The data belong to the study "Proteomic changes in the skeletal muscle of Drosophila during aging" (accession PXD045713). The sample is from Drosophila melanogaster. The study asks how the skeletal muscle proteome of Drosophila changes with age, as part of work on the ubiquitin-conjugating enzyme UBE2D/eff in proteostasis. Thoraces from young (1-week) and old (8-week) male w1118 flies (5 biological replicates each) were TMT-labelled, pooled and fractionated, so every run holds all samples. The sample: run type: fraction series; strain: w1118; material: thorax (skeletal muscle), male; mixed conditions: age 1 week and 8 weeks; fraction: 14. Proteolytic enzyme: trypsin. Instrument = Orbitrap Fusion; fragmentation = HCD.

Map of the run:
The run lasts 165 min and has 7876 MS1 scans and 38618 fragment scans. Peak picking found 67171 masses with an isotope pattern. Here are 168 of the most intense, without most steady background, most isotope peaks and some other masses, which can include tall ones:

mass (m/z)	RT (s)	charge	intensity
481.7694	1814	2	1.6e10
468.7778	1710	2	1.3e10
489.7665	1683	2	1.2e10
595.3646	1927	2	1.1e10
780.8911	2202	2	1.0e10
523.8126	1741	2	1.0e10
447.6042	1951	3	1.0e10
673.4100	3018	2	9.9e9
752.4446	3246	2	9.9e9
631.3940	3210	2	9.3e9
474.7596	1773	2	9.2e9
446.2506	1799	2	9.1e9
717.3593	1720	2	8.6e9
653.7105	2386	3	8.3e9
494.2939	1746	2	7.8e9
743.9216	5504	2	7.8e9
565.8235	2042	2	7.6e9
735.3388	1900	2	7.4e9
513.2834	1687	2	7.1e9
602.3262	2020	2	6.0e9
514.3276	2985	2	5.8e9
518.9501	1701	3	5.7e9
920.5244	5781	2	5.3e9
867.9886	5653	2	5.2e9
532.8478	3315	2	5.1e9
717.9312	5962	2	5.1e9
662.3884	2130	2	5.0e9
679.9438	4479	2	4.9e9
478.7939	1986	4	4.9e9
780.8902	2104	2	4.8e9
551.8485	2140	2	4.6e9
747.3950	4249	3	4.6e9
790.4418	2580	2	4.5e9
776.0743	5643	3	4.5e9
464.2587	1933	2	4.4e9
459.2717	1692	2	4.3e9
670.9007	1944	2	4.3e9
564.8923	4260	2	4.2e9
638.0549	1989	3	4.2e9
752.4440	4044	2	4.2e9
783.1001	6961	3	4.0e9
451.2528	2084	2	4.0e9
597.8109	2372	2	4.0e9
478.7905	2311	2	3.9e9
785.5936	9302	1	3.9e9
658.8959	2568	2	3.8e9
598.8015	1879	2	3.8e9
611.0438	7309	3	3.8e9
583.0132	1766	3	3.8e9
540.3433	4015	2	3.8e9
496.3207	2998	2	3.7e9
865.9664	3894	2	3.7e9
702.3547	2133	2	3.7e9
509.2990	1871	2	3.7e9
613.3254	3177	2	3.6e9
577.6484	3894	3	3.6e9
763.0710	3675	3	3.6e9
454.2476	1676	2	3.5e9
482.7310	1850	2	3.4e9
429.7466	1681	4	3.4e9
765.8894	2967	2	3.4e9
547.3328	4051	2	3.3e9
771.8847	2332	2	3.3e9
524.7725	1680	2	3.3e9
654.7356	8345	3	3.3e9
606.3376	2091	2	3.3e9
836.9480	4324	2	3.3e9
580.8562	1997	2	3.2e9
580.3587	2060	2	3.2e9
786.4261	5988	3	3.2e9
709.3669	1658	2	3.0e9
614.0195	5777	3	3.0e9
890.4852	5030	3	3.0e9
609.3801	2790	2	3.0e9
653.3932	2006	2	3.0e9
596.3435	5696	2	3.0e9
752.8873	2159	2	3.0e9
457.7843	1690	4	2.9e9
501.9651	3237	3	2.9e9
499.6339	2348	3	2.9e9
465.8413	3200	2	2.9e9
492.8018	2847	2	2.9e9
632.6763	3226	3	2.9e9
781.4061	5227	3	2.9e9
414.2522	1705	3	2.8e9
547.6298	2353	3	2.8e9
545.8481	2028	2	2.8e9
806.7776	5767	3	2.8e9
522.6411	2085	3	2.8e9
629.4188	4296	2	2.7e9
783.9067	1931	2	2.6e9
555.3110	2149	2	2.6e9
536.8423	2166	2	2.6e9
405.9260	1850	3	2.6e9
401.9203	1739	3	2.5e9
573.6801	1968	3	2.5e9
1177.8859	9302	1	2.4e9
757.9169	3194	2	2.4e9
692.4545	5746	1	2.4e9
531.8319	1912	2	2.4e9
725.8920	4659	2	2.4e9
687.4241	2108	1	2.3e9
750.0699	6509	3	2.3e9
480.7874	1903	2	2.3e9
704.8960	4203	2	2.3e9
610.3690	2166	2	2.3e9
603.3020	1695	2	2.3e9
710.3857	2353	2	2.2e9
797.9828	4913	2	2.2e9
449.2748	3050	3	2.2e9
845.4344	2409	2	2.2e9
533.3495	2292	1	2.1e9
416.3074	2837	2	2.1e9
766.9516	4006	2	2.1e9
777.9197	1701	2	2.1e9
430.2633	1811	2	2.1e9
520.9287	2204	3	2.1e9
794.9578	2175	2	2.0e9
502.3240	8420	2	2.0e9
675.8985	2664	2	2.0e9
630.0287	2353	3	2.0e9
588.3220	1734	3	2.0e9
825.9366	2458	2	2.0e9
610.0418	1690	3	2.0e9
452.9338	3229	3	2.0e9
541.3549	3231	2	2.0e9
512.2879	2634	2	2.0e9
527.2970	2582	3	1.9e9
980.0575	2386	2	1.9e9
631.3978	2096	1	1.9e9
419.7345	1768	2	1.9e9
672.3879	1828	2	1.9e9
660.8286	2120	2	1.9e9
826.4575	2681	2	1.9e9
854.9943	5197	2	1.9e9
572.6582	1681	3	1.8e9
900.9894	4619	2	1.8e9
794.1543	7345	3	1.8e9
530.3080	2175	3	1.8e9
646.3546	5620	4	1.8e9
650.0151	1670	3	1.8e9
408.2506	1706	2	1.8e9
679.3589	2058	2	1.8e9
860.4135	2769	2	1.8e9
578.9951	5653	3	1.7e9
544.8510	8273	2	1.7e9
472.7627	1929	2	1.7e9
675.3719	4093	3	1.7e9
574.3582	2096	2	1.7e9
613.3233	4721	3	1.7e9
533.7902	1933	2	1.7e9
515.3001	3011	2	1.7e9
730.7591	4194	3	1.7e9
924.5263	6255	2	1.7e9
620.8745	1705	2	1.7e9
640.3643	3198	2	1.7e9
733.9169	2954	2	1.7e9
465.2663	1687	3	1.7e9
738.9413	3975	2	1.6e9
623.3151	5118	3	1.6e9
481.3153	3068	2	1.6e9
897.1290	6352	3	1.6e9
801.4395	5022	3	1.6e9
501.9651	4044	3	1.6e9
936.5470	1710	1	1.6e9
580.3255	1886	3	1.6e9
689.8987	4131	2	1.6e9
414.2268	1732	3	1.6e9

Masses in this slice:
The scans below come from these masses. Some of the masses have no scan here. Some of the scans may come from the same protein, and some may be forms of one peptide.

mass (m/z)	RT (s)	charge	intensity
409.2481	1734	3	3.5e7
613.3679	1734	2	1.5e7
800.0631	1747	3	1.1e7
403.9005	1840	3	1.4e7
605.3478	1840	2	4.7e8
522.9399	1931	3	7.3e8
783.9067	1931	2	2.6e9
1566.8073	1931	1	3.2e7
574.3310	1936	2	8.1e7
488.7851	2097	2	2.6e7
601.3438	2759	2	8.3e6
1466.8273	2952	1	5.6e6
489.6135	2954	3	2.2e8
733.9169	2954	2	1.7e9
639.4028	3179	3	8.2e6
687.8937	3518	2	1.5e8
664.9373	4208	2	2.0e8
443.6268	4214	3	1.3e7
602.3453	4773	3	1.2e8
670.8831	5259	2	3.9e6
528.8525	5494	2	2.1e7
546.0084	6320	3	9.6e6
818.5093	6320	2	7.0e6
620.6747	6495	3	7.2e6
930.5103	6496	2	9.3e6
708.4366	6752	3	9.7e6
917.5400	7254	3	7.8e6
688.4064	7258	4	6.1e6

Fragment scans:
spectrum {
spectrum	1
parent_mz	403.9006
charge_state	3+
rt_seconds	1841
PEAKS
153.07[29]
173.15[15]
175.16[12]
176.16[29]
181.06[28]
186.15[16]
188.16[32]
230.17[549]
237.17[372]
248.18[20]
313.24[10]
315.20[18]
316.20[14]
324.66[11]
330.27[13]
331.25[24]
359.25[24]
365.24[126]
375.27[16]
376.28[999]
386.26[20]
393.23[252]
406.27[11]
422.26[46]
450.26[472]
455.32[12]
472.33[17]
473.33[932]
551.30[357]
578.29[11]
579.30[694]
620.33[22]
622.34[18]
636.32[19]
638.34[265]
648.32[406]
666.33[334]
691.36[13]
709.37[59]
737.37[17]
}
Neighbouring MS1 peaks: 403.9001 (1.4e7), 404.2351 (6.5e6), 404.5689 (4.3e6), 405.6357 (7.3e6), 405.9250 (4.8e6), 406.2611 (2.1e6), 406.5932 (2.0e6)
Fragment assignments:
- y1+, 376.28
- y2+, 473.33
- y2++, 237.17
- y4++, 316.20
- b1+, 393.23
- b2+, 450.26
- b3+, 579.30
- b4+, 666.33
- b5+, 737.37
- y1-NH3+, 359.25
- y2-H2O+, 455.32
- b4-H2O+, 648.32
- a1+, 365.24
- a2+, 422.26
- a3+, 551.30
- a4+, 638.34
- a5+, 709.37
- intact tag, 230.17
Sequence: (+229.16)-YGESAPK(+229.16) 0.99
From: Cytochrome c oxidase assembly factor 3, mitochondrial (Ccdc56, P0DKM0)

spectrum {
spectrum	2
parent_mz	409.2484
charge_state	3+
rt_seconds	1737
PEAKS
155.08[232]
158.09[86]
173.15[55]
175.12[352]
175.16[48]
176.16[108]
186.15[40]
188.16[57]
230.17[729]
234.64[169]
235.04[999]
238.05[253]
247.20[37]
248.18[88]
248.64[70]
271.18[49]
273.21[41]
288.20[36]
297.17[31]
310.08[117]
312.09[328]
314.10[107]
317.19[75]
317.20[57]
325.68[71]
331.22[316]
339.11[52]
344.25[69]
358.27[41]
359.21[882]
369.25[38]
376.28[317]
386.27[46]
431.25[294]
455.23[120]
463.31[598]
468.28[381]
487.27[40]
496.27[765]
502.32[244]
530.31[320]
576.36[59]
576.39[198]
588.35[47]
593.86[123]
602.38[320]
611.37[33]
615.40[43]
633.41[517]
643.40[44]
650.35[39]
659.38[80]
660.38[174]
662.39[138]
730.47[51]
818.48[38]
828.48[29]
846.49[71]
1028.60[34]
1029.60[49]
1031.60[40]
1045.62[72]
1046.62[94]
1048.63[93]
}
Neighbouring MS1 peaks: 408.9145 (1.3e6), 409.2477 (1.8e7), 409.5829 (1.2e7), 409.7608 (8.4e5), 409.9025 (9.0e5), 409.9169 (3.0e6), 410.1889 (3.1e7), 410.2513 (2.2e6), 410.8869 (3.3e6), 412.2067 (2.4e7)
Fragment assignments:
- y1+, 376.28
- y2+, 463.31
- y3+, 576.39
- y4+, 633.41
- y5+, 730.47
- b1+, 359.21
- b2+, 496.27
- b2++, 248.64
- b3++, 297.17
- b4+, 650.35
- b4++, 325.68
- y1-H2O+, 358.27
- y4-H2O+, 615.40
- a1+, 331.22
- a2+, 468.28
- intact tag, 230.17
Sequence: (+229.16)-EHPGLSK(+229.16) 0.99
From: LD21269p (Dmel\CG7182, Q9VSI1)

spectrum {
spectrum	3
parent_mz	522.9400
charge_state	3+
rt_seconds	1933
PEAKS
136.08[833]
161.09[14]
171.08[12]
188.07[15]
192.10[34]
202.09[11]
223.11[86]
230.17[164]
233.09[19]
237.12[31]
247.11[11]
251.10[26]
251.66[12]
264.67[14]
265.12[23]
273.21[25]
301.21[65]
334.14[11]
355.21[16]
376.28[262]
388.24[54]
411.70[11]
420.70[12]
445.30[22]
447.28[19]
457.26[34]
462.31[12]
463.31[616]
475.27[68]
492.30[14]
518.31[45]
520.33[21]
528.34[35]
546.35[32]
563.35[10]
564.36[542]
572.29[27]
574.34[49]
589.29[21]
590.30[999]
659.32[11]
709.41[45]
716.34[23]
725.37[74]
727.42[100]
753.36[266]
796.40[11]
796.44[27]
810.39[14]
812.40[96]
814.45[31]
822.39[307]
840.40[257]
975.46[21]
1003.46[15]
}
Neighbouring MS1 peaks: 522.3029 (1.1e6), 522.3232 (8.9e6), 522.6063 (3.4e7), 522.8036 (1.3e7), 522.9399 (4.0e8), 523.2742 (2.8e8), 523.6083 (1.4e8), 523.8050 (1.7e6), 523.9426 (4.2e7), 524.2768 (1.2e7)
Fragment assignments:
- y1+, 376.28
- y2+, 463.31
- y3+, 564.36
- y4+, 727.42
- y5+, 814.45
- b1+, 301.21
- b2+, 388.24
- b3+, 475.27
- b4+, 590.30
- b5+, 753.36
- b6+, 840.40
- b7+, 1003.46
- y2-H2O+, 445.30
- y3-H2O+, 546.35
- y4-H2O+, 709.41
- y4-H2O++, 355.21
- y5-H2O+, 796.44
- b3-H2O+, 457.26
- b4-H2O+, 572.29
- b6-H2O+, 822.39
- a1+, 273.21
- a3+, 447.28
- a5+, 725.37
- a6+, 812.40
- a7+, 975.46
- internal YS-CO, 223.11
- internal YS-H2O, 233.09
- internal YT-CO, 237.12
- internal YT-H2O, 247.11
- internal YS, 251.10
- internal YT, 265.12
- immonium Y, 136.08
- intact tag, 230.17
Sequence: (+229.16)-ASSDYSYTSK(+229.16) 0.99
From: Protein anoxia up-regulated (fau, C0HK95)

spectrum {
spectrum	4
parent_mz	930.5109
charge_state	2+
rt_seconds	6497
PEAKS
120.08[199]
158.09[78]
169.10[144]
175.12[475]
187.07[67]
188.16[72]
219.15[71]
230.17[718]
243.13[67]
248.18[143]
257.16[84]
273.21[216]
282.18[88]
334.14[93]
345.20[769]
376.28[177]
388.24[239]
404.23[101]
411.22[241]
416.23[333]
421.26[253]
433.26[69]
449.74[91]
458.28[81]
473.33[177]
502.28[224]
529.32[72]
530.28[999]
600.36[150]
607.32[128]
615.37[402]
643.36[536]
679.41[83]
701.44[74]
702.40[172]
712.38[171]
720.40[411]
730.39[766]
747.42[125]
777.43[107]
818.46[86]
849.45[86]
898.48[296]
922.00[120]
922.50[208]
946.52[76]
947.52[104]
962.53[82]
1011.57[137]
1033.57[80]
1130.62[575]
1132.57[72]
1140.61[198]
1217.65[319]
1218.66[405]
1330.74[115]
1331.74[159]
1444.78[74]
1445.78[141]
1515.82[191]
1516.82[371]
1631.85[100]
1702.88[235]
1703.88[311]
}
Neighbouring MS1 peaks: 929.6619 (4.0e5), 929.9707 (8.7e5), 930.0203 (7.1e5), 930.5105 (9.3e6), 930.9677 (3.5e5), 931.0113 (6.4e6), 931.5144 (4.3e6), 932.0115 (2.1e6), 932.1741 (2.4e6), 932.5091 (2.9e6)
Fragment assignments:
- y1+, 175.12
- y3+, 421.26
- y5+, 607.32
- y6+, 720.40
- y7+, 849.45
- y8+, 962.53
- y9+, 1033.57
- y10+, 1130.62
- y11+, 1217.65
- y12+, 1330.74
- y13+, 1444.78
- y14+, 1515.82
- b1+, 345.20
- b2+, 416.23
- b3+, 530.28
- b4+, 643.36
- b5+, 730.39
- b7+, 898.48
- b8+, 1011.57
- b9+, 1140.61
- y1-NH3+, 158.09
- y2-NH3+, 257.16
- y3-NH3+, 404.23
- y6-H2O+, 702.40
- b5-H2O+, 712.38
- a2+, 388.24
- a3+, 502.28
- a4+, 615.37
- prec-NH3++, 922.00
- internal PA, 169.10
- internal GE, 187.07
- internal LE, 243.13
- internal PAL, 282.18
- internal GEF, 334.14
- internal PALE, 411.22
- immonium F, 120.08
- intact tag, 230.17
- prec-NH3++ iso1, 922.50
- y11+ iso1, 1218.66
- y12+ iso1, 1331.74
Sequence: (+229.16)-DANLSPALEIGEFVR 0.99
From: Inner nuclear membrane protein Man1 (MAN1, Q7JRE4)

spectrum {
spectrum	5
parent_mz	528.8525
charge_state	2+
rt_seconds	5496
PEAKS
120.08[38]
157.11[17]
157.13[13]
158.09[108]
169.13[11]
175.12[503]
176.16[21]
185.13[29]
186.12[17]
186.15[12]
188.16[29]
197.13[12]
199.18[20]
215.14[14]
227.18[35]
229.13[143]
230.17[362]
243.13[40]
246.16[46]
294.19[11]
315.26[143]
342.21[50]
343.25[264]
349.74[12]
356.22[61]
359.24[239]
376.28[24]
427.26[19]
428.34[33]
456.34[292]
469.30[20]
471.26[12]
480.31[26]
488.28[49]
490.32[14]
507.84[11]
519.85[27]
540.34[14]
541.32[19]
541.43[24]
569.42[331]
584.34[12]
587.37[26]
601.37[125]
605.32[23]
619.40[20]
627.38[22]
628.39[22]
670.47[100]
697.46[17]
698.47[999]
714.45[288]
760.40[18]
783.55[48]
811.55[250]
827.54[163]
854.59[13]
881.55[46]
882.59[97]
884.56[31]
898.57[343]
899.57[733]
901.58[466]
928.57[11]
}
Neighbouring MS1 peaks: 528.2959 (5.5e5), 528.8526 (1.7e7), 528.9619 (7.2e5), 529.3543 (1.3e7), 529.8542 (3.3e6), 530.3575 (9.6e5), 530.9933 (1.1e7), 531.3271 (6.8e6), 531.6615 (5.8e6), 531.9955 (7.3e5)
Fragment assignments:
- y1+, 175.12
- y2+, 246.16
- y3+, 359.24
- y4+, 488.28
- y5+, 601.37
- y6+, 714.45
- b1+, 343.25
- b2+, 456.34
- b3+, 569.42
- b4+, 698.47
- b5+, 811.55
- b6+, 882.59
- y1-H2O+, 157.11
- y1-NH3+, 158.09
- y2-NH3+, 229.13
- y3-NH3+, 342.21
- y4-NH3+, 471.26
- y5-NH3+, 584.34
- a1+, 315.26
- a2+, 428.34
- a3+, 541.43
- a4+, 670.47
- a5+, 783.55
- a6+, 854.59
- prec-H2O++, 519.85
- internal IA-CO, 157.13
- internal IA, 185.13
- internal LL-CO, 199.18
- internal LE-CO, 215.14
- internal LL, 227.18
- internal LE, 243.13
- internal LLE, 356.22
- internal LEIA, 427.26
- internal LLEI, 469.30
- intact tag, 230.17
Sequence: (+229.16)-LLLEIAR 0.65 / (+229.16)-LLLELAR 0.15 / (+229.16)-ILIEIAR 0.15
From: AT14664p (Dh44, Q8MZC1)

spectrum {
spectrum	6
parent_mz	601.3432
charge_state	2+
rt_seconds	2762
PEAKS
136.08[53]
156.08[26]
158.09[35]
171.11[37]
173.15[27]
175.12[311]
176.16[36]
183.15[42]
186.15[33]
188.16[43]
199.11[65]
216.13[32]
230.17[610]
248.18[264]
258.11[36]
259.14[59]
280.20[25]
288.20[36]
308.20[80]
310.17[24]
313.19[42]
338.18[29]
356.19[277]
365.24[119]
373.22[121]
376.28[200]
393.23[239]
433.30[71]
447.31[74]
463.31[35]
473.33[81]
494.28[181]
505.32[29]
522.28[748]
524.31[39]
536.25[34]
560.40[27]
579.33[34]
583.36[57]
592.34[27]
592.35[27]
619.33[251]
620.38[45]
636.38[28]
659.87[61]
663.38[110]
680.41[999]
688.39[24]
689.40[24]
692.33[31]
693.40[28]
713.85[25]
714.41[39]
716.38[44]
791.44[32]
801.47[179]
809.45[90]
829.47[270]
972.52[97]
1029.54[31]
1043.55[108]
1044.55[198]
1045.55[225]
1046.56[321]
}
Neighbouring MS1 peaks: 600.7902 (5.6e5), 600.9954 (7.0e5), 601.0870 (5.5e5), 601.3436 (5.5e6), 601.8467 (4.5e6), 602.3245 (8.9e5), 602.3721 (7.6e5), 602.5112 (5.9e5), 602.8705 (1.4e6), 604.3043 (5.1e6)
Fragment assignments:
- y1+, 175.12
- y3+, 373.22
- y5+, 583.36
- y6+, 680.41
- y7+, 809.45
- b1+, 393.23
- b2+, 522.28
- b3+, 619.33
- b4+, 716.38
- b5+, 829.47
- y1-NH3+, 158.09
- y2-NH3+, 259.14
- y3-NH3+, 356.19
- y6-NH3+, 663.38
- y7-H2O+, 791.44
- a1+, 365.24
- a2+, 494.28
- a4+, 688.39
- a5+, 801.47
- prec-H2O++, 592.34
- internal PT-CO, 171.11
- internal PT, 199.11
- internal PPI, 308.20
- immonium Y, 136.08
- intact tag, 230.17
Sequence: (+229.16)-YEPPIPTR 0.99
From: 26S proteasome regulatory subunit 4 (Rpt2, P48601)

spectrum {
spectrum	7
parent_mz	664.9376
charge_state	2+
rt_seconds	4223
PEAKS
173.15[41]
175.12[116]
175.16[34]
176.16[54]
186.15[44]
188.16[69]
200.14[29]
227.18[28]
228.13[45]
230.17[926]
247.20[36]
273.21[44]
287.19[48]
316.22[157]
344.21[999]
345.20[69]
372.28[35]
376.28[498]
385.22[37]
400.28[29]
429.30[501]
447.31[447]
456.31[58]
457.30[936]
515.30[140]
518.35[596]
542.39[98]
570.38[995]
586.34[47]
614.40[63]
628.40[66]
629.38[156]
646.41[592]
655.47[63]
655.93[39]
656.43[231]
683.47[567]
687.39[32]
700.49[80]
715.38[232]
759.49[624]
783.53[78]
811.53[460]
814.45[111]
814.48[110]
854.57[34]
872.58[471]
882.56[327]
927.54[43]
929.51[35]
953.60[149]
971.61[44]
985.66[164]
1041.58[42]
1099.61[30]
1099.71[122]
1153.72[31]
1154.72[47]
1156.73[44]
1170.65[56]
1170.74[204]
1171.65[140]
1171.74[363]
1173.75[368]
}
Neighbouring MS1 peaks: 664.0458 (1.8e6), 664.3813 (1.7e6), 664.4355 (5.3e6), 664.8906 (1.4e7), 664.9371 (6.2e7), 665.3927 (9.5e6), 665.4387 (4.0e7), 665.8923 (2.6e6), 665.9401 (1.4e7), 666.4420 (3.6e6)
Fragment assignments:
- y1+, 376.28
- y2+, 447.31
- y3+, 518.35
- y4+, 646.41
- y5+, 759.49
- y6+, 872.58
- y7+, 985.66
- b1+, 344.21
- b2+, 457.30
- b3+, 570.38
- b4+, 683.47
- b5+, 811.53
- b6+, 882.56
- b7+, 953.60
- y4-H2O+, 628.40
- y4-NH3+, 629.38
- a1+, 316.22
- a2+, 429.30
- a3+, 542.39
- a4+, 655.47
- a5+, 783.53
- a6+, 854.57
- prec-H2O++, 655.93
- prec-NH3++, 656.43
- internal IL, 227.18
- intact tag, 230.17
Sequence: (+229.16)-NILLQAAK(+229.16) 0.99
From: S-methyl-5'-thioadenosine phosphorylase (Mtap, Q9V813)

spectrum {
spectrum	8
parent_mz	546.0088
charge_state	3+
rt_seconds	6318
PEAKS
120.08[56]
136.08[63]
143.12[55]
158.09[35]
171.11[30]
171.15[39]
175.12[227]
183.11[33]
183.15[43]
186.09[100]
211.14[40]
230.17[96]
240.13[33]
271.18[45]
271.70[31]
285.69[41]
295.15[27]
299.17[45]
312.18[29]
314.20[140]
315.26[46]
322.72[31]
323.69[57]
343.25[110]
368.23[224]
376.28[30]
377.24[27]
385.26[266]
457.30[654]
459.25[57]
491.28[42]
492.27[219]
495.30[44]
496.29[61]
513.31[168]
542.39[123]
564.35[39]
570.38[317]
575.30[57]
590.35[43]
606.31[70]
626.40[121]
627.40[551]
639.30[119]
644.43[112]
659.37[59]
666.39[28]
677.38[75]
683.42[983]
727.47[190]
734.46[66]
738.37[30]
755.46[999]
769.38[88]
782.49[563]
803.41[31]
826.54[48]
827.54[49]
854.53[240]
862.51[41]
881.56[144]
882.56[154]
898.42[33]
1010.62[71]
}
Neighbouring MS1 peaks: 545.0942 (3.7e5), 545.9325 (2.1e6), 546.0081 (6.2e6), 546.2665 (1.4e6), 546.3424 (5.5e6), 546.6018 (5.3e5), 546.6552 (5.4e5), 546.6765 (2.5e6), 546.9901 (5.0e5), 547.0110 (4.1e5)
Fragment assignments:
- y1+, 175.12
- y3+, 385.26
- y4+, 513.31
- y5+, 626.40
- y6+, 683.42
- y7+, 782.49
- y8+, 881.56
- b1+, 343.25
- b2+, 457.30
- b3+, 570.38
- b4+, 627.40
- b5+, 755.46
- b6+, 854.53
- b8+, 1010.62
- y1-NH3+, 158.09
- y2-NH3+, 271.18
- y3-NH3+, 368.23
- y4-H2O+, 495.30
- y4-NH3+, 496.29
- y6-NH3+, 666.39
- a1+, 315.26
- a3+, 542.39
- a5+, 727.47
- a6+, 826.54
- internal IG-CO, 143.12
- internal IG, 171.11
- internal PL-CO, 183.15
- internal GQ, 186.09
- internal PL, 211.14
- internal IGQ, 299.17
- intact tag, 230.17
- a6+ iso1, 827.54
- y8+ iso1, 882.56
Sequence: (+229.16)-INIGQVVGIQPLR 0.99
From: Uncharacterized protein, isoform C (mdcds_8484, M9PCP3)
Probable second peptide in the scan: (+229.16)-GFGVSVQGIIIYR, 3+, precursor 546.66. Ions: b3+ 491.28, y4+ 564.35, b4+ 590.35, b5+ 677.38, y6+ 734.46, y7+ 862.51

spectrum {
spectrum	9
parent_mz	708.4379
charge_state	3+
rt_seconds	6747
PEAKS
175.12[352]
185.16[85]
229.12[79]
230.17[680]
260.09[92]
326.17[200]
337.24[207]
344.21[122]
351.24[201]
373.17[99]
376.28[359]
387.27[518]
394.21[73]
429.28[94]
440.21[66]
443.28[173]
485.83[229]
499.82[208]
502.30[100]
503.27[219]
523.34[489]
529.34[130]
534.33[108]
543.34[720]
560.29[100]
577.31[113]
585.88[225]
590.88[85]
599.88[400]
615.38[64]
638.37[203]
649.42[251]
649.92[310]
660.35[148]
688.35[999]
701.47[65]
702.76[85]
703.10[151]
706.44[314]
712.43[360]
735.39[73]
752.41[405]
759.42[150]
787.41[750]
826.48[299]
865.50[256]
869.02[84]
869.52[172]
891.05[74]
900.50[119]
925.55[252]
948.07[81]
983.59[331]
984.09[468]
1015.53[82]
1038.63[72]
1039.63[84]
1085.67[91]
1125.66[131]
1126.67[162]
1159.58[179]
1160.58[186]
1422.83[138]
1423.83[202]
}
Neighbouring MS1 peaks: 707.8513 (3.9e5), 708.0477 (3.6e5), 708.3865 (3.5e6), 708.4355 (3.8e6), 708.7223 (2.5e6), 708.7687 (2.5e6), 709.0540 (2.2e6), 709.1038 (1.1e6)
Fragment assignments:
- y1+, 175.12
- y3+, 387.27
- y4+, 502.30
- y5+, 615.38
- y6+, 712.43
- y7+, 826.48
- y8+, 925.55
- y9+, 1038.63
- y10+, 1125.66
- y13+, 1422.83
- b1+, 344.21
- b2+, 701.47
- b2++, 351.24
- b4++, 443.28
- b5++, 499.82
- b6+, 1085.67
- b6++, 543.34
- b7++, 599.88
- b8++, 649.42
- b9++, 706.44
- b12++, 869.02
- b6-H2O++, 534.33
- b7-H2O++, 590.88
- prec-NH3+++, 702.76
- internal PLD, 326.17
- internal NPLD, 440.21
- intact tag, 230.17
- b8++ iso1, 649.92
- prec-NH3+++ iso1, 703.10
- b12++ iso1, 869.52
- y9+ iso1, 1039.63
- y10+ iso1, 1126.67
- y13+ iso1, 1423.83
Sequence: (+229.16)-NK(+229.16)PSLSIVNPLDVLR 0.99
From: AT14664p (Dh44, Q8MZC1)

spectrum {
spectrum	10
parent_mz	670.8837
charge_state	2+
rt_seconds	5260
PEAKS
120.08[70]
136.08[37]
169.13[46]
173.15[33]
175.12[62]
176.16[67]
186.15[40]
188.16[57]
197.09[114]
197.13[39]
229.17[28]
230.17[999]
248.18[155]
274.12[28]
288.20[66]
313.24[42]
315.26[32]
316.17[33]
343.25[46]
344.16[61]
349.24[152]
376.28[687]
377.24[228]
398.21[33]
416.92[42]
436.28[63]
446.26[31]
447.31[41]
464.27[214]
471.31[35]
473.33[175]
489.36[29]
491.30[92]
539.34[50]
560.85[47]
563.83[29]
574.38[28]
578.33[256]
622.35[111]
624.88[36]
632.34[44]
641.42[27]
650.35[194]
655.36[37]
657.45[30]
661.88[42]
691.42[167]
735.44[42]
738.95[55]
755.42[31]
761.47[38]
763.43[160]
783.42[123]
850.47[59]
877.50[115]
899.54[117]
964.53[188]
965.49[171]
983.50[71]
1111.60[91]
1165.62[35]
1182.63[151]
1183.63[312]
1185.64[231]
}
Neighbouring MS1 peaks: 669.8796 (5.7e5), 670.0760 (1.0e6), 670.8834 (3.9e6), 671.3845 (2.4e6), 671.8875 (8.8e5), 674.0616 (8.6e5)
Fragment assignments:
- y1+, 376.28
- y2+, 491.30
- y3+, 578.33
- y4+, 691.42
- y5+, 877.50
- y6+, 964.53
- b1+, 377.24
- b2+, 464.27
- b3+, 650.35
- b4+, 763.43
- b5+, 850.47
- b6+, 965.49
- b2-H2O+, 446.26
- b3-H2O+, 632.34
- a1+, 349.24
- a2+, 436.28
- a3+, 622.35
- a4+, 735.44
- prec-H2O++, 661.88
- internal SW, 274.12
- immonium F, 120.08
- intact tag, 230.17
Sequence: (+229.16)-FSWLSDK(+229.16) 0.99
From: Uncharacterized protein, isoform C (mdcds_8484, M9PCP3)

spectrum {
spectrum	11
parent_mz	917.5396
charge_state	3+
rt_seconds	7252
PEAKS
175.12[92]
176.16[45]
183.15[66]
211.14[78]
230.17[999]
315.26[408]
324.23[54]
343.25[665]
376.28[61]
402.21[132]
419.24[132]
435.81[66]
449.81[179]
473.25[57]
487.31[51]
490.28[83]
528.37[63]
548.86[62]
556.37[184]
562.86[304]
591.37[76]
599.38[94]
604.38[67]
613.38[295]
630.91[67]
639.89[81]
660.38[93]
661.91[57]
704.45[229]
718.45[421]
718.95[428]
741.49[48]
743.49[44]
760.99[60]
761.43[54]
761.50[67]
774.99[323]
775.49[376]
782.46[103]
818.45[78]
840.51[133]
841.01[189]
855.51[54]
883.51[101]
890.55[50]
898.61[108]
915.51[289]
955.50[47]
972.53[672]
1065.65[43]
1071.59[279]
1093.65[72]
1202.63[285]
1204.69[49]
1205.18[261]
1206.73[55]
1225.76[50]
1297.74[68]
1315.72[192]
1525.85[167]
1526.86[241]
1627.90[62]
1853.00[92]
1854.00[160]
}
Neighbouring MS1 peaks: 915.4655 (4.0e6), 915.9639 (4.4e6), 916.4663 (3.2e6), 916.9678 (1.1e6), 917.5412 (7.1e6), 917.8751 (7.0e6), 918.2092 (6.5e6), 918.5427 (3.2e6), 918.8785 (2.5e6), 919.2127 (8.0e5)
Fragment assignments:
- y1+, 175.12
- y3+, 419.24
- y4+, 490.28
- y6+, 660.38
- y7+, 761.43
- y8+, 818.45
- y9+, 915.51
- y10+, 972.53
- y11+, 1071.59
- y12+, 1202.63
- y13+, 1315.72
- y15+, 1525.85
- y18+, 1853.00
- y21++, 1204.69
- b1+, 343.25
- b4+, 898.61
- b4++, 449.81
- b6++, 562.86
- b7+, 1225.76
- b7++, 613.38
- b8++, 661.91
- b9++, 718.45
- b10++, 774.99
- b11++, 840.51
- y3-NH3+, 402.21
- y4-NH3+, 473.25
- y10-NH3+, 955.50
- b7-H2O++, 604.38
- a1+, 315.26
- internal PI-CO, 183.15
- internal PI, 211.14
- internal PII, 324.23
- internal PTK(+229.16), 556.37
- internal PTK(+229.16)PE, 782.46
- internal PTK(+229.16)PET, 883.51
- intact tag, 230.17
- b9++ iso1, 718.95
- b10++ iso1, 775.49
- b11++ iso1, 841.01
- y15+ iso1, 1526.86
- y18+ iso1, 1854.00
Sequence: (+229.16)-LPTK(+229.16)PETPIIMVGPGTGLAPFR 0.99
From: NADPH--cytochrome P450 reductase (Cpr, Q27597)

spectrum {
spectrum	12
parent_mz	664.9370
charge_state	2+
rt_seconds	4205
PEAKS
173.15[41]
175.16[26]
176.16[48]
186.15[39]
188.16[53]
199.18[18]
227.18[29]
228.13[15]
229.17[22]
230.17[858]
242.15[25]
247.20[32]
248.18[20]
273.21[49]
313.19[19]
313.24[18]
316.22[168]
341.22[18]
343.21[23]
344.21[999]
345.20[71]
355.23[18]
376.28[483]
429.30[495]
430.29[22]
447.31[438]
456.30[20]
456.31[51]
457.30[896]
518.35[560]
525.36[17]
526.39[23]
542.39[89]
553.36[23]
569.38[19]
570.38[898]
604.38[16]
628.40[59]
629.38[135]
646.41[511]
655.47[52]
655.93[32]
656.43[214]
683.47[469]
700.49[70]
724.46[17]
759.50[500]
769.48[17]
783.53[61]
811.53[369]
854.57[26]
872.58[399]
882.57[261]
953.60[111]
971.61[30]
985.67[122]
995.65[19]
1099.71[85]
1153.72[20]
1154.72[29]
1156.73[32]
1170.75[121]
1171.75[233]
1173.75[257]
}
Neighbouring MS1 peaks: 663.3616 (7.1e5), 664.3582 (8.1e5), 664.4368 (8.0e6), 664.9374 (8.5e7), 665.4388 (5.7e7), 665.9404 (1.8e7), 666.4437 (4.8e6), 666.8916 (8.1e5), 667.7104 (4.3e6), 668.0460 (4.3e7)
The same precursor as scan 7 and at about the same time. Recurring here: scan 7's b7+, y1+, y2+, y3+, y4+, y5+, y6+ and y7+.
Fragment assignments:
- y1+, 376.28
- y2+, 447.31
- y3+, 518.35
- y4+, 646.41
- y5+, 759.50
- y6+, 872.58
- y7+, 985.67
- b1+, 344.21
- b2+, 457.30
- b3+, 570.38
- b4+, 683.47
- b5+, 811.53
- b6+, 882.57
- b7+, 953.60
- y2-NH3+, 430.29
- y4-H2O+, 628.40
- y4-NH3+, 629.38
- b3-NH3+, 553.36
- a1+, 316.22
- a2+, 429.30
- a3+, 542.39
- a4+, 655.47
- a5+, 783.53
- a6+, 854.57
- prec-H2O++, 655.93
- prec-NH3++, 656.43
- internal IL-CO, 199.18
- internal IL, 227.18
- internal LQ, 242.15
- internal LQA, 313.19
- internal LLQ, 355.23
- intact tag, 230.17
Sequence: (+229.16)-NILLQAAK(+229.16) 0.99
From: S-methyl-5'-thioadenosine phosphorylase (Mtap, Q9V813)

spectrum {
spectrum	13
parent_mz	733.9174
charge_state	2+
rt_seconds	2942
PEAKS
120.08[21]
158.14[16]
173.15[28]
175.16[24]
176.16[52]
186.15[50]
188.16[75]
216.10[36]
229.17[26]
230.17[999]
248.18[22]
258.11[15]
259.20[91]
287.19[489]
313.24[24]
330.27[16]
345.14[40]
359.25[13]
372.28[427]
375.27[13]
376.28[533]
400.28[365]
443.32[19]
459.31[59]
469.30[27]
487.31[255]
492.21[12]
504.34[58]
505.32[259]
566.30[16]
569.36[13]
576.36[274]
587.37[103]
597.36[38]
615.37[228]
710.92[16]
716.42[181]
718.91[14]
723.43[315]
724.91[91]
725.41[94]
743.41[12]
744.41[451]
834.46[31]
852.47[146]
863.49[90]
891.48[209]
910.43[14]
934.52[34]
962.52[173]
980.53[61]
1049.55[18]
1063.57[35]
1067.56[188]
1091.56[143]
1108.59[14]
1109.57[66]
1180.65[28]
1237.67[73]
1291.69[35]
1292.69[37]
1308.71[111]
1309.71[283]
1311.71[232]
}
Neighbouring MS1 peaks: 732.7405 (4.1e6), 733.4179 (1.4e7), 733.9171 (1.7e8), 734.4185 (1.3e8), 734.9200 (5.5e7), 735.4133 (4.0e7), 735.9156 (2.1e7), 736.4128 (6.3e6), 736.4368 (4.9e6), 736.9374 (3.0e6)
Fragment assignments:
- y1+, 376.28
- y2+, 505.32
- y3+, 576.36
- y4+, 723.43
- y5+, 852.47
- y6+, 980.53
- y7+, 1067.56
- y8+, 1180.65
- b1+, 287.19
- b2+, 400.28
- b3+, 487.31
- b4+, 615.37
- b5+, 744.41
- b6+, 891.48
- b7+, 962.52
- b8+, 1091.56
- y1-NH3+, 359.25
- y5-H2O+, 834.46
- y7-H2O+, 1049.55
- b3-H2O+, 469.30
- b4-H2O+, 597.36
- a1+, 259.20
- a2+, 372.28
- a3+, 459.31
- a4+, 587.37
- a5+, 716.42
- a6+, 863.49
- a7+, 934.52
- a8+, 1063.57
- prec-H2O++, 724.91
- prec-NH3++, 725.41
- internal SQ, 216.10
- internal QE, 258.11
- internal SQE, 345.14
- internal SQEF, 492.21
- immonium F, 120.08
- intact tag, 230.17
Sequence: (+229.16)-GISQEFAEK(+229.16) 0.99
From: CG6459 protein (CG6459, A0APE4)

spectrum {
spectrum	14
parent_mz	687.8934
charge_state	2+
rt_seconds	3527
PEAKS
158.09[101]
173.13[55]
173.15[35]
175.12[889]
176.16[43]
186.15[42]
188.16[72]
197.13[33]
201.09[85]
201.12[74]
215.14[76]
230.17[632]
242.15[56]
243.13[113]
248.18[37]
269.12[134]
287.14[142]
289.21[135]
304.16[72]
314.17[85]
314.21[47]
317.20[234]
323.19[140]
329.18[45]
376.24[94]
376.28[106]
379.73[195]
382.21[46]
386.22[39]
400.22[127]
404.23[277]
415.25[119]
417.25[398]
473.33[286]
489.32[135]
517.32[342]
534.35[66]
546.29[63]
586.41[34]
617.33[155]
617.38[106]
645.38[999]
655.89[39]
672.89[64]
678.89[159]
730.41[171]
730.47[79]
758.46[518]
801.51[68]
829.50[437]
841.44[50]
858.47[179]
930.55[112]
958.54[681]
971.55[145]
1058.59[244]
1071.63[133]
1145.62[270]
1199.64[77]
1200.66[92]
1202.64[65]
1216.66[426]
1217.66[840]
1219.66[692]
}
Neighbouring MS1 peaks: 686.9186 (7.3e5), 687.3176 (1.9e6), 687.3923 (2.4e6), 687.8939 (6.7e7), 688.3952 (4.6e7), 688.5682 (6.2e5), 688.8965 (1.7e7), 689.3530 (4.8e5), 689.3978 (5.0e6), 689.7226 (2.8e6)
Fragment assignments:
- y1+, 175.12
- y2+, 304.16
- y3+, 417.25
- y4+, 546.29
- y5+, 617.33
- y6+, 730.41
- y7+, 858.47
- y8+, 971.55
- y9+, 1058.59
- b1+, 317.20
- b2+, 404.23
- b3+, 517.32
- b4+, 645.38
- b5+, 758.46
- b6+, 829.50
- b7+, 958.54
- b8+, 1071.63
- b9+, 1200.66
- y1-NH3+, 158.09
- y2-NH3+, 287.14
- y3-NH3+, 400.22
- y7-NH3+, 841.44
- b2-H2O+, 386.22
- a1+, 289.21
- a2+, 376.24
- a3+, 489.32
- a4+, 617.38
- a5+, 730.47
- a6+, 801.51
- a7+, 930.55
- prec-H2O++, 678.89
- internal SL-CO, 173.13
- internal AE, 201.09
- internal SL, 201.12
- internal EL-CO, 215.14
- internal LQ, 242.15
- internal EL, 243.13
- internal LAE, 314.17
- internal SLQ, 329.18
- intact tag, 230.17
Sequence: (+229.16)-SSLQLAELER 0.99
From: Arginine-hydroxylase NDUFAF5, mitochondrial (Dmel\CG8067, Q7K1S1)

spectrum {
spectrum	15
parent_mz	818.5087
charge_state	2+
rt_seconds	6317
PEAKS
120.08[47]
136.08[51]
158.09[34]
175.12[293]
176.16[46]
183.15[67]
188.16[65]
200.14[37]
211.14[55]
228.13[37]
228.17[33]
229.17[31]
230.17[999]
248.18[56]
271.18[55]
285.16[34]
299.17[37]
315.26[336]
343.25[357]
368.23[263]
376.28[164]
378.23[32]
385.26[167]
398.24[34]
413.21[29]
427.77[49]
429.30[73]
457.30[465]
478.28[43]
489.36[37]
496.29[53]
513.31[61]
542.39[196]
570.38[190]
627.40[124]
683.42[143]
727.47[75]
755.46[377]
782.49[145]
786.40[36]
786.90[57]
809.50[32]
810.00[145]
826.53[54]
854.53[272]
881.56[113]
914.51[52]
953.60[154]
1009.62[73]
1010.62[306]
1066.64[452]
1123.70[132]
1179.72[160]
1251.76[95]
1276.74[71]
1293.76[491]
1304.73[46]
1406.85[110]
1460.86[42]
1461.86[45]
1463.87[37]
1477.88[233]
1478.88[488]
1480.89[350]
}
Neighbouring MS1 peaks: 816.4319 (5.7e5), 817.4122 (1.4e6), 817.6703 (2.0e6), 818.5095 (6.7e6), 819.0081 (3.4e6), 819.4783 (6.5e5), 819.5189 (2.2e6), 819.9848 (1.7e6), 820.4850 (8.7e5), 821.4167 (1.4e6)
The same neutral mass as scan 8, at another charge and at about the same time. Recurring here: that scan's b6+, b8+, y1+, y3+, y4+, y6+, y7+ and y8+.
Fragment assignments:
- y1+, 175.12
- y3+, 385.26
- y4+, 513.31
- y6+, 683.42
- y7+, 782.49
- y8+, 881.56
- y9+, 1009.62
- y10+, 1066.64
- y11+, 1179.72
- y12+, 1293.76
- b1+, 343.25
- b2+, 457.30
- b3+, 570.38
- b4+, 627.40
- b5+, 755.46
- b6+, 854.53
- b7+, 953.60
- b8+, 1010.62
- b9+, 1123.70
- b10+, 1251.76
- y1-NH3+, 158.09
- y2-NH3+, 271.18
- y3-NH3+, 368.23
- y4-NH3+, 496.29
- y12-NH3+, 1276.74
- a1+, 315.26
- a2+, 429.30
- a3+, 542.39
- a5+, 727.47
- a6+, 826.53
- prec-H2O++, 809.50
- prec-NH3++, 810.00
- internal PL-CO, 183.15
- internal NI-CO, 200.14
- internal PL, 211.14
- internal NI, 228.13
- internal NIG, 285.16
- internal IGQ, 299.17
- internal IGQV, 398.24
- internal NIGQ, 413.21
- intact tag, 230.17
Sequence: (+229.16)-INIGQVVGIQPLR 0.99
From: Uncharacterized protein, isoform C (mdcds_8484, M9PCP3)

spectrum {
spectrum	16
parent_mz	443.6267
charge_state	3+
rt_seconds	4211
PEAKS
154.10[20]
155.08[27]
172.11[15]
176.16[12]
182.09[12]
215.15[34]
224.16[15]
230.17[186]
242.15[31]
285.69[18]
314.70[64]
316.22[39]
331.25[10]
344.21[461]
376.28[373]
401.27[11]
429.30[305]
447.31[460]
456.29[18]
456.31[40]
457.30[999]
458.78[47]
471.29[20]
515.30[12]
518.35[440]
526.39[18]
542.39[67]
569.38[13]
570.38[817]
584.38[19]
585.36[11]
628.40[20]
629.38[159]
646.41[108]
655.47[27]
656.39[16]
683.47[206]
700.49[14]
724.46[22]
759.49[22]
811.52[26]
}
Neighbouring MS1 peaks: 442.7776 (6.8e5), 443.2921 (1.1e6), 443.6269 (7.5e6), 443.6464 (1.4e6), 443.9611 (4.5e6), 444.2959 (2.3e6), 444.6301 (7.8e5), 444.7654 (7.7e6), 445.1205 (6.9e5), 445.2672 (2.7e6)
The same neutral mass as scan 12, at another charge and at about the same time. The peaks in common include scan 12's b3+, b4+, b5+, y1+, y2+, y3+, y4+ and y5+.
Fragment assignments:
- y1+, 376.28
- y2+, 447.31
- y2++, 224.16
- y3+, 518.35
- y4+, 646.41
- y5+, 759.49
- b1+, 344.21
- b2+, 457.30
- b3+, 570.38
- b4+, 683.47
- b5+, 811.52
- y4-H2O+, 628.40
- y4-NH3+, 629.38
- a1+, 316.22
- a2+, 429.30
- a3+, 542.39
- a4+, 655.47
- internal LQ, 242.15
- intact tag, 230.17
Sequence: (+229.16)-NILLQAAK(+229.16) 0.99
From: S-methyl-5'-thioadenosine phosphorylase (Mtap, Q9V813)

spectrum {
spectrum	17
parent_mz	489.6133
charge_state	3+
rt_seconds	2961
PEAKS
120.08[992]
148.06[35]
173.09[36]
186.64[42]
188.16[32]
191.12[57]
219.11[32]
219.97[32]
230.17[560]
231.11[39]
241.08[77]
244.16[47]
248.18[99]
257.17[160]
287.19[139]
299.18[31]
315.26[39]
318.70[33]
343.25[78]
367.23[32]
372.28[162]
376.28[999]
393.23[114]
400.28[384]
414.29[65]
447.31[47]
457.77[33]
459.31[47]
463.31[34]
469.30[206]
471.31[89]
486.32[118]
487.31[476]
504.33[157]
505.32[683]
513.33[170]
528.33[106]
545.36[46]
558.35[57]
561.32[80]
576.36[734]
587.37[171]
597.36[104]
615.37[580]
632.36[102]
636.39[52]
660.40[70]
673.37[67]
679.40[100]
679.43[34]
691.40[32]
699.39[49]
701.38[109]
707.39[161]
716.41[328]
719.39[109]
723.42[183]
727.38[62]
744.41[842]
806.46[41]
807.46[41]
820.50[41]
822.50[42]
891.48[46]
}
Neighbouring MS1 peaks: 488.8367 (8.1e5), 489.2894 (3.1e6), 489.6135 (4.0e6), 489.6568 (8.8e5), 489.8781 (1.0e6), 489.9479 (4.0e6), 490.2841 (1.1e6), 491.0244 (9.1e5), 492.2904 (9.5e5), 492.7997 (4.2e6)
The same neutral mass as scan 13, at another charge and at about the same time. The peaks in common include scan 13's b3+, b4+, b5+, b6+, y1+, y2+, y3+ and y4+.
Fragment assignments:
- y1+, 376.28
- y2+, 505.32
- y3+, 576.36
- y4+, 723.42
- b1+, 287.19
- b2+, 400.28
- b3+, 487.31
- b4+, 615.37
- b5+, 744.41
- b6+, 891.48
- y2-H2O++, 244.16
- y3-H2O+, 558.35
- b3-H2O+, 469.30
- b4-H2O+, 597.36
- b5-NH3+, 727.38
- a2+, 372.28
- a3+, 459.31
- a4+, 587.37
- a5+, 716.41
- internal FA-CO, 191.12
- internal FA, 219.11
- immonium F, 120.08
- intact tag, 230.17
Sequence: (+229.16)-GISQEFAEK(+229.16) 0.99
From: CG6459 protein (CG6459, A0APE4)

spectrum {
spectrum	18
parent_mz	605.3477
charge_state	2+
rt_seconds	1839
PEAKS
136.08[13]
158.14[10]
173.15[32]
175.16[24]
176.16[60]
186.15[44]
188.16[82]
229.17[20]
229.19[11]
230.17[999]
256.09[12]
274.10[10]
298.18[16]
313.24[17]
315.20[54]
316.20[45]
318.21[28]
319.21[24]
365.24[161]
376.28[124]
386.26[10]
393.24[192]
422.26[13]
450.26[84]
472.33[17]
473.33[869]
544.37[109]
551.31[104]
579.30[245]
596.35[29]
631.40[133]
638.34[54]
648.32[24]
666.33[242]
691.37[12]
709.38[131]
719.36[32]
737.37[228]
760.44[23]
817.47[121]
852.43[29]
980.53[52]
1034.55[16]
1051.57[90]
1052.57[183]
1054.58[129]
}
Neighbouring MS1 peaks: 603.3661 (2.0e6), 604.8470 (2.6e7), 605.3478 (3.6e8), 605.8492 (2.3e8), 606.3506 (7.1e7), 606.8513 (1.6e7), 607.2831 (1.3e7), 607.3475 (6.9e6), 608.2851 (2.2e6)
Same neutral mass as scan 1, in a different charge state and at about the same time. Shared peaks include that scan's b1+, b2+, b3+, b4+, b5+, y1+, y2+ and y4++.
Fragment assignments:
- y1+, 376.28
- y2+, 473.33
- y3+, 544.37
- y4+, 631.40
- y4++, 316.20
- y5+, 760.44
- y6+, 817.47
- b1+, 393.24
- b2+, 450.26
- b3+, 579.30
- b4+, 666.33
- b5+, 737.37
- b4-H2O+, 648.32
- b5-H2O+, 719.36
- a1+, 365.24
- a2+, 422.26
- a3+, 551.31
- a4+, 638.34
- a5+, 709.38
- prec-H2O++, 596.35
- internal GES-H2O, 256.09
- internal GES, 274.10
- immonium Y, 136.08
- intact tag, 230.17
Sequence: (+229.16)-YGESAPK(+229.16) 0.99
From: Cytochrome c oxidase assembly factor 3, mitochondrial (Ccdc56, P0DKM0)

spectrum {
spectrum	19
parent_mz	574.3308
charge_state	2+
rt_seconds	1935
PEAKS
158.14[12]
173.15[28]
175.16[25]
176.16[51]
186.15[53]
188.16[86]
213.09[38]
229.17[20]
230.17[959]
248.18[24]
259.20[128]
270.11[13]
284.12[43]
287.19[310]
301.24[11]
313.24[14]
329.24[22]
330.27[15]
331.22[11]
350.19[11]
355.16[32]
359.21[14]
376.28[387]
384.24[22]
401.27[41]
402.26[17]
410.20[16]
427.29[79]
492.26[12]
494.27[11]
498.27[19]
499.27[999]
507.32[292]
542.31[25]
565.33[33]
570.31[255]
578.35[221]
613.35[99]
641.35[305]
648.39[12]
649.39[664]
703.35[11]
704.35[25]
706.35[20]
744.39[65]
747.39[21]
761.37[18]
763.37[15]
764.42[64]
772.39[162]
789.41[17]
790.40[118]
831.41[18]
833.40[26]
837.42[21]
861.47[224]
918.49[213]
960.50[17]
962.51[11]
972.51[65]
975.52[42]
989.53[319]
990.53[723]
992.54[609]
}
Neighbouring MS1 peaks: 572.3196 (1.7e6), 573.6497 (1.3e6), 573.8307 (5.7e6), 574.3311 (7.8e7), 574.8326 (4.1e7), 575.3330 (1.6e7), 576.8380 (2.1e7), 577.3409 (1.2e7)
Fragment assignments:
- y1+, 376.28
- y2+, 507.32
- y3+, 578.35
- y4+, 649.39
- y5+, 764.42
- y6+, 861.47
- b1+, 287.19
- b2+, 384.24
- b3+, 499.27
- b4+, 570.31
- b5+, 641.35
- b6+, 772.39
- y5-NH3+, 747.39
- a1+, 259.20
- a4+, 542.31
- a5+, 613.35
- a6+, 744.39
- prec-H2O++, 565.33
- internal PD, 213.09
- internal PDA, 284.12
- internal PDAA, 355.16
- intact tag, 230.17
Sequence: (+229.16)-GPDAAMK(+229.16) 0.99
From: 26S proteasome regulatory subunit 4 (Rpt2, P48601)

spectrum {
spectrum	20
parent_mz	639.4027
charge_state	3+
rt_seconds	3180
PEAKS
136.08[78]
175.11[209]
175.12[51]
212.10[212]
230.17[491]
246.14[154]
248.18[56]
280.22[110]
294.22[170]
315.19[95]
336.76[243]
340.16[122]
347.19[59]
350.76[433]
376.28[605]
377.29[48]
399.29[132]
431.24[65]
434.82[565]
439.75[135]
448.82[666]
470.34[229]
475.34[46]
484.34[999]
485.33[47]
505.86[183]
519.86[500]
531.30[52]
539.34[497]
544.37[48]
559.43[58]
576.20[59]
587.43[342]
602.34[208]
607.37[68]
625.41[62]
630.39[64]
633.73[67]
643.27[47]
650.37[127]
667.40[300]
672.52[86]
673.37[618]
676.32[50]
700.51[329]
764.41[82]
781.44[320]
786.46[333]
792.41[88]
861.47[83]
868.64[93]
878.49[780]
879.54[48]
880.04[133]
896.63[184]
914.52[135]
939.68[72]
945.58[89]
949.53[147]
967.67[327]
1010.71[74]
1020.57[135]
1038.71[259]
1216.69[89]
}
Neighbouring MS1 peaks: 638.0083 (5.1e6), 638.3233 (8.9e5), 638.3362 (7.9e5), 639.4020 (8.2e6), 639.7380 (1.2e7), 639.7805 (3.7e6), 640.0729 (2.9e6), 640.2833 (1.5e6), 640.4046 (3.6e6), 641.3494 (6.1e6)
Fragment assignments:
- y1+, 376.28
- y2+, 539.34
- y3+, 667.40
- y4+, 781.44
- y5+, 878.49
- y5++, 439.75
- y6+, 949.53
- y7+, 1020.57
- y9+, 1216.69
- b1+, 587.43
- b1++, 294.22
- b2+, 700.51
- b2++, 350.76
- b3++, 399.29
- b4+, 896.63
- b4++, 448.82
- b5+, 967.67
- b5++, 484.34
- b6+, 1038.71
- b6++, 519.86
- b8++, 625.41
- y3-NH3+, 650.37
- y4-NH3+, 764.41
- y5-NH3+, 861.47
- y5-NH3++, 431.24
- a1+, 559.43
- a2+, 672.52
- a4+, 868.64
- a5+, 939.68
- a6+, 1010.71
- prec-NH3+++, 633.73
- internal PN, 212.10
- internal PNQ, 340.16
- immonium Y, 136.08
- intact tag, 230.17
Sequence: (+229.16)-K(+229.16)LPVAAPNQYK(+229.16) 0.99
From: LD23647p (Dmel\CG5787, Q9VK59)

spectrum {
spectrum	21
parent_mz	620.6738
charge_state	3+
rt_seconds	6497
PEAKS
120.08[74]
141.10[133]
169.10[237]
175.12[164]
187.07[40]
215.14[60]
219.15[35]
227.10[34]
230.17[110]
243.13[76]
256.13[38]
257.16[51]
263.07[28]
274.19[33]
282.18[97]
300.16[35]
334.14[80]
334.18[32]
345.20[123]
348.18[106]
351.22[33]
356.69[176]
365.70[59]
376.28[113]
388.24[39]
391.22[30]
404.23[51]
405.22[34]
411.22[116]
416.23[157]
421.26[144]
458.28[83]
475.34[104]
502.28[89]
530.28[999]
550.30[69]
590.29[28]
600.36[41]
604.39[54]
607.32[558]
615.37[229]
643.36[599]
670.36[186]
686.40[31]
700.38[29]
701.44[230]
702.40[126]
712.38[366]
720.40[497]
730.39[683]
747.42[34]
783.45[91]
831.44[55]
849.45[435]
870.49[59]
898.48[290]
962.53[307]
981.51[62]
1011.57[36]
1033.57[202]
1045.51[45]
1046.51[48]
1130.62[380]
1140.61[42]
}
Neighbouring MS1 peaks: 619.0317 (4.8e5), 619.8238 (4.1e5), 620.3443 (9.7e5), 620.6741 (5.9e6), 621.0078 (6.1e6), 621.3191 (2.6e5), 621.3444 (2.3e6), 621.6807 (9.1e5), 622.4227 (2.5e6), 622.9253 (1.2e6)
Same neutral mass as scan 4, at another charge and at about the same time. The peaks in common include scan 4's y1+, y3+, y5+, y6+, y7+, y8+, y9+ and y10+.
Fragment assignments:
- y1+, 175.12
- y2+, 274.19
- y3+, 421.26
- y4+, 550.30
- y5+, 607.32
- y6+, 720.40
- y7+, 849.45
- y8+, 962.53
- y9+, 1033.57
- y10+, 1130.62
- b1+, 345.20
- b2+, 416.23
- b3+, 530.28
- b4+, 643.36
- b5+, 730.39
- b7+, 898.48
- b8+, 1011.57
- b9+, 1140.61
- y2-NH3+, 257.16
- y3-NH3+, 404.23
- y5-NH3+, 590.29
- y6-H2O+, 702.40
- y7-H2O+, 831.44
- b5-H2O+, 712.38
- a2+, 388.24
- a3+, 502.28
- a4+, 615.37
- a7+, 870.49
- internal PA-CO, 141.10
- internal PA, 169.10
- internal GE, 187.07
- internal LE-CO, 215.14
- internal LE, 243.13
- internal SPA, 256.13
- internal PAL, 282.18
- internal EIG, 300.16
- internal GEF, 334.14
- internal PALE, 411.22
- immonium F, 120.08
- intact tag, 230.17
Sequence: (+229.16)-DANLSPALEIGEFVR 0.99
From: Inner nuclear membrane protein Man1 (MAN1, Q7JRE4)
Probable second peptide in the scan: (+229.16)-DLPDLM(+15.99)DIPEVK(+229.16), 3+, precursor 620.34. Ions: y1+ 376.28, b2+ 458.28, y2+ 475.34, y3+ 604.39, b4+ 670.36, y4+ 701.44, b5+ 783.45, b7+ 1045.51

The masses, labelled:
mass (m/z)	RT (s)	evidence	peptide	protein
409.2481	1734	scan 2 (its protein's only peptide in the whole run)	(+229.16)-EHPGLSK(+229.16)	LD21269p (Q9VSI1) (rests on one peptide)
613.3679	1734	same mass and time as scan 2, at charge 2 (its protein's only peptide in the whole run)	(+229.16)-EHPGLSK(+229.16)	LD21269p (Q9VSI1) (rests on one peptide)
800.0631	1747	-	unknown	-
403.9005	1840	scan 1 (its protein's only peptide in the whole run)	(+229.16)-YGESAPK(+229.16)	Ccdc56 (rests on one peptide)
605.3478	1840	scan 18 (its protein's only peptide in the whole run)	(+229.16)-YGESAPK(+229.16)	Ccdc56 (rests on one peptide)
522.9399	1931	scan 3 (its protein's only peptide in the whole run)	(+229.16)-ASSDYSYTSK(+229.16)	fau (rests on one peptide)
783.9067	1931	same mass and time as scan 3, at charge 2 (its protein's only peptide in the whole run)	(+229.16)-ASSDYSYTSK(+229.16)	fau (rests on one peptide)
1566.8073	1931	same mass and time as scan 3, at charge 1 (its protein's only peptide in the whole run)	(+229.16)-ASSDYSYTSK(+229.16)	fau (rests on one peptide)
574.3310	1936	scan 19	(+229.16)-GPDAAMK(+229.16)	Rpt2
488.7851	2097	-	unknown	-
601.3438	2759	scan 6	(+229.16)-YEPPIPTR	Rpt2
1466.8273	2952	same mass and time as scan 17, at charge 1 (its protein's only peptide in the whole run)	(+229.16)-GISQEFAEK(+229.16)	CG6459 protein (A0APE4) (rests on one peptide)
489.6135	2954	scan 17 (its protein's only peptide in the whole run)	(+229.16)-GISQEFAEK(+229.16)	CG6459 protein (A0APE4) (rests on one peptide)
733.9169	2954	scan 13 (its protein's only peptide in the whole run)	(+229.16)-GISQEFAEK(+229.16)	CG6459 protein (A0APE4) (rests on one peptide)
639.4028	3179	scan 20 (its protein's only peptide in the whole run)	(+229.16)-K(+229.16)LPVAAPNQYK(+229.16)	LD23647p (Q9VK59) (rests on one peptide)
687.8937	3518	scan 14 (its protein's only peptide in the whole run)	(+229.16)-SSLQLAELER	Arginine-hydroxylase NDUFAF5, mitochondrial (Q7K1S1) (rests on one peptide)
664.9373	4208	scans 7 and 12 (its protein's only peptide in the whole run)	(+229.16)-NILLQAAK(+229.16)	Mtap (rests on one peptide)
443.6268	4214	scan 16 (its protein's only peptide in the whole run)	(+229.16)-NILLQAAK(+229.16)	Mtap (rests on one peptide)
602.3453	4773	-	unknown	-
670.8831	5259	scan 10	(+229.16)-FSWLSDK(+229.16)	Uncharacterized protein, isoform C (M9PCP3)
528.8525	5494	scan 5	(+229.16)-LLLEIAR (I or L uncertain)	Dh44
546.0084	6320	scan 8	(+229.16)-INIGQVVGIQPLR	Uncharacterized protein, isoform C (M9PCP3)
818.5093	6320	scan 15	(+229.16)-INIGQVVGIQPLR	Uncharacterized protein, isoform C (M9PCP3)
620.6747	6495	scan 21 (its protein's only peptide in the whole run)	(+229.16)-DANLSPALEIGEFVR	MAN1 (rests on one peptide)
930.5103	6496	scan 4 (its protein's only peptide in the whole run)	(+229.16)-DANLSPALEIGEFVR	MAN1 (rests on one peptide)
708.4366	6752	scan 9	(+229.16)-NK(+229.16)PSLSIVNPLDVLR	Dh44
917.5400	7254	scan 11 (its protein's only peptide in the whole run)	(+229.16)-LPTK(+229.16)PETPIIMVGPGTGLAPFR	Cpr (rests on one peptide)
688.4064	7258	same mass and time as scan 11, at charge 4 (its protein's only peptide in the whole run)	(+229.16)-LPTK(+229.16)PETPIIMVGPGTGLAPFR	Cpr (rests on one peptide)

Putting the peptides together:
- Scans 5 and 9: 2 peptides of AT14664p (Dh44, Q8MZC1). These scans cover residues 78-92 and 95-101 of its 356 residues.
- Scans 6 and 19: 2 peptides of 26S proteasome regulatory subunit 4 (Rpt2, P48601). These scans cover residues 24-31 and 41-47 of its 439 residues.
- Scans 8, 10 and 15: 2 peptides of Uncharacterized protein, isoform C (mdcds_8484, M9PCP3). These scans cover residues 121-133 and 1233-1239 of its 1318 residues.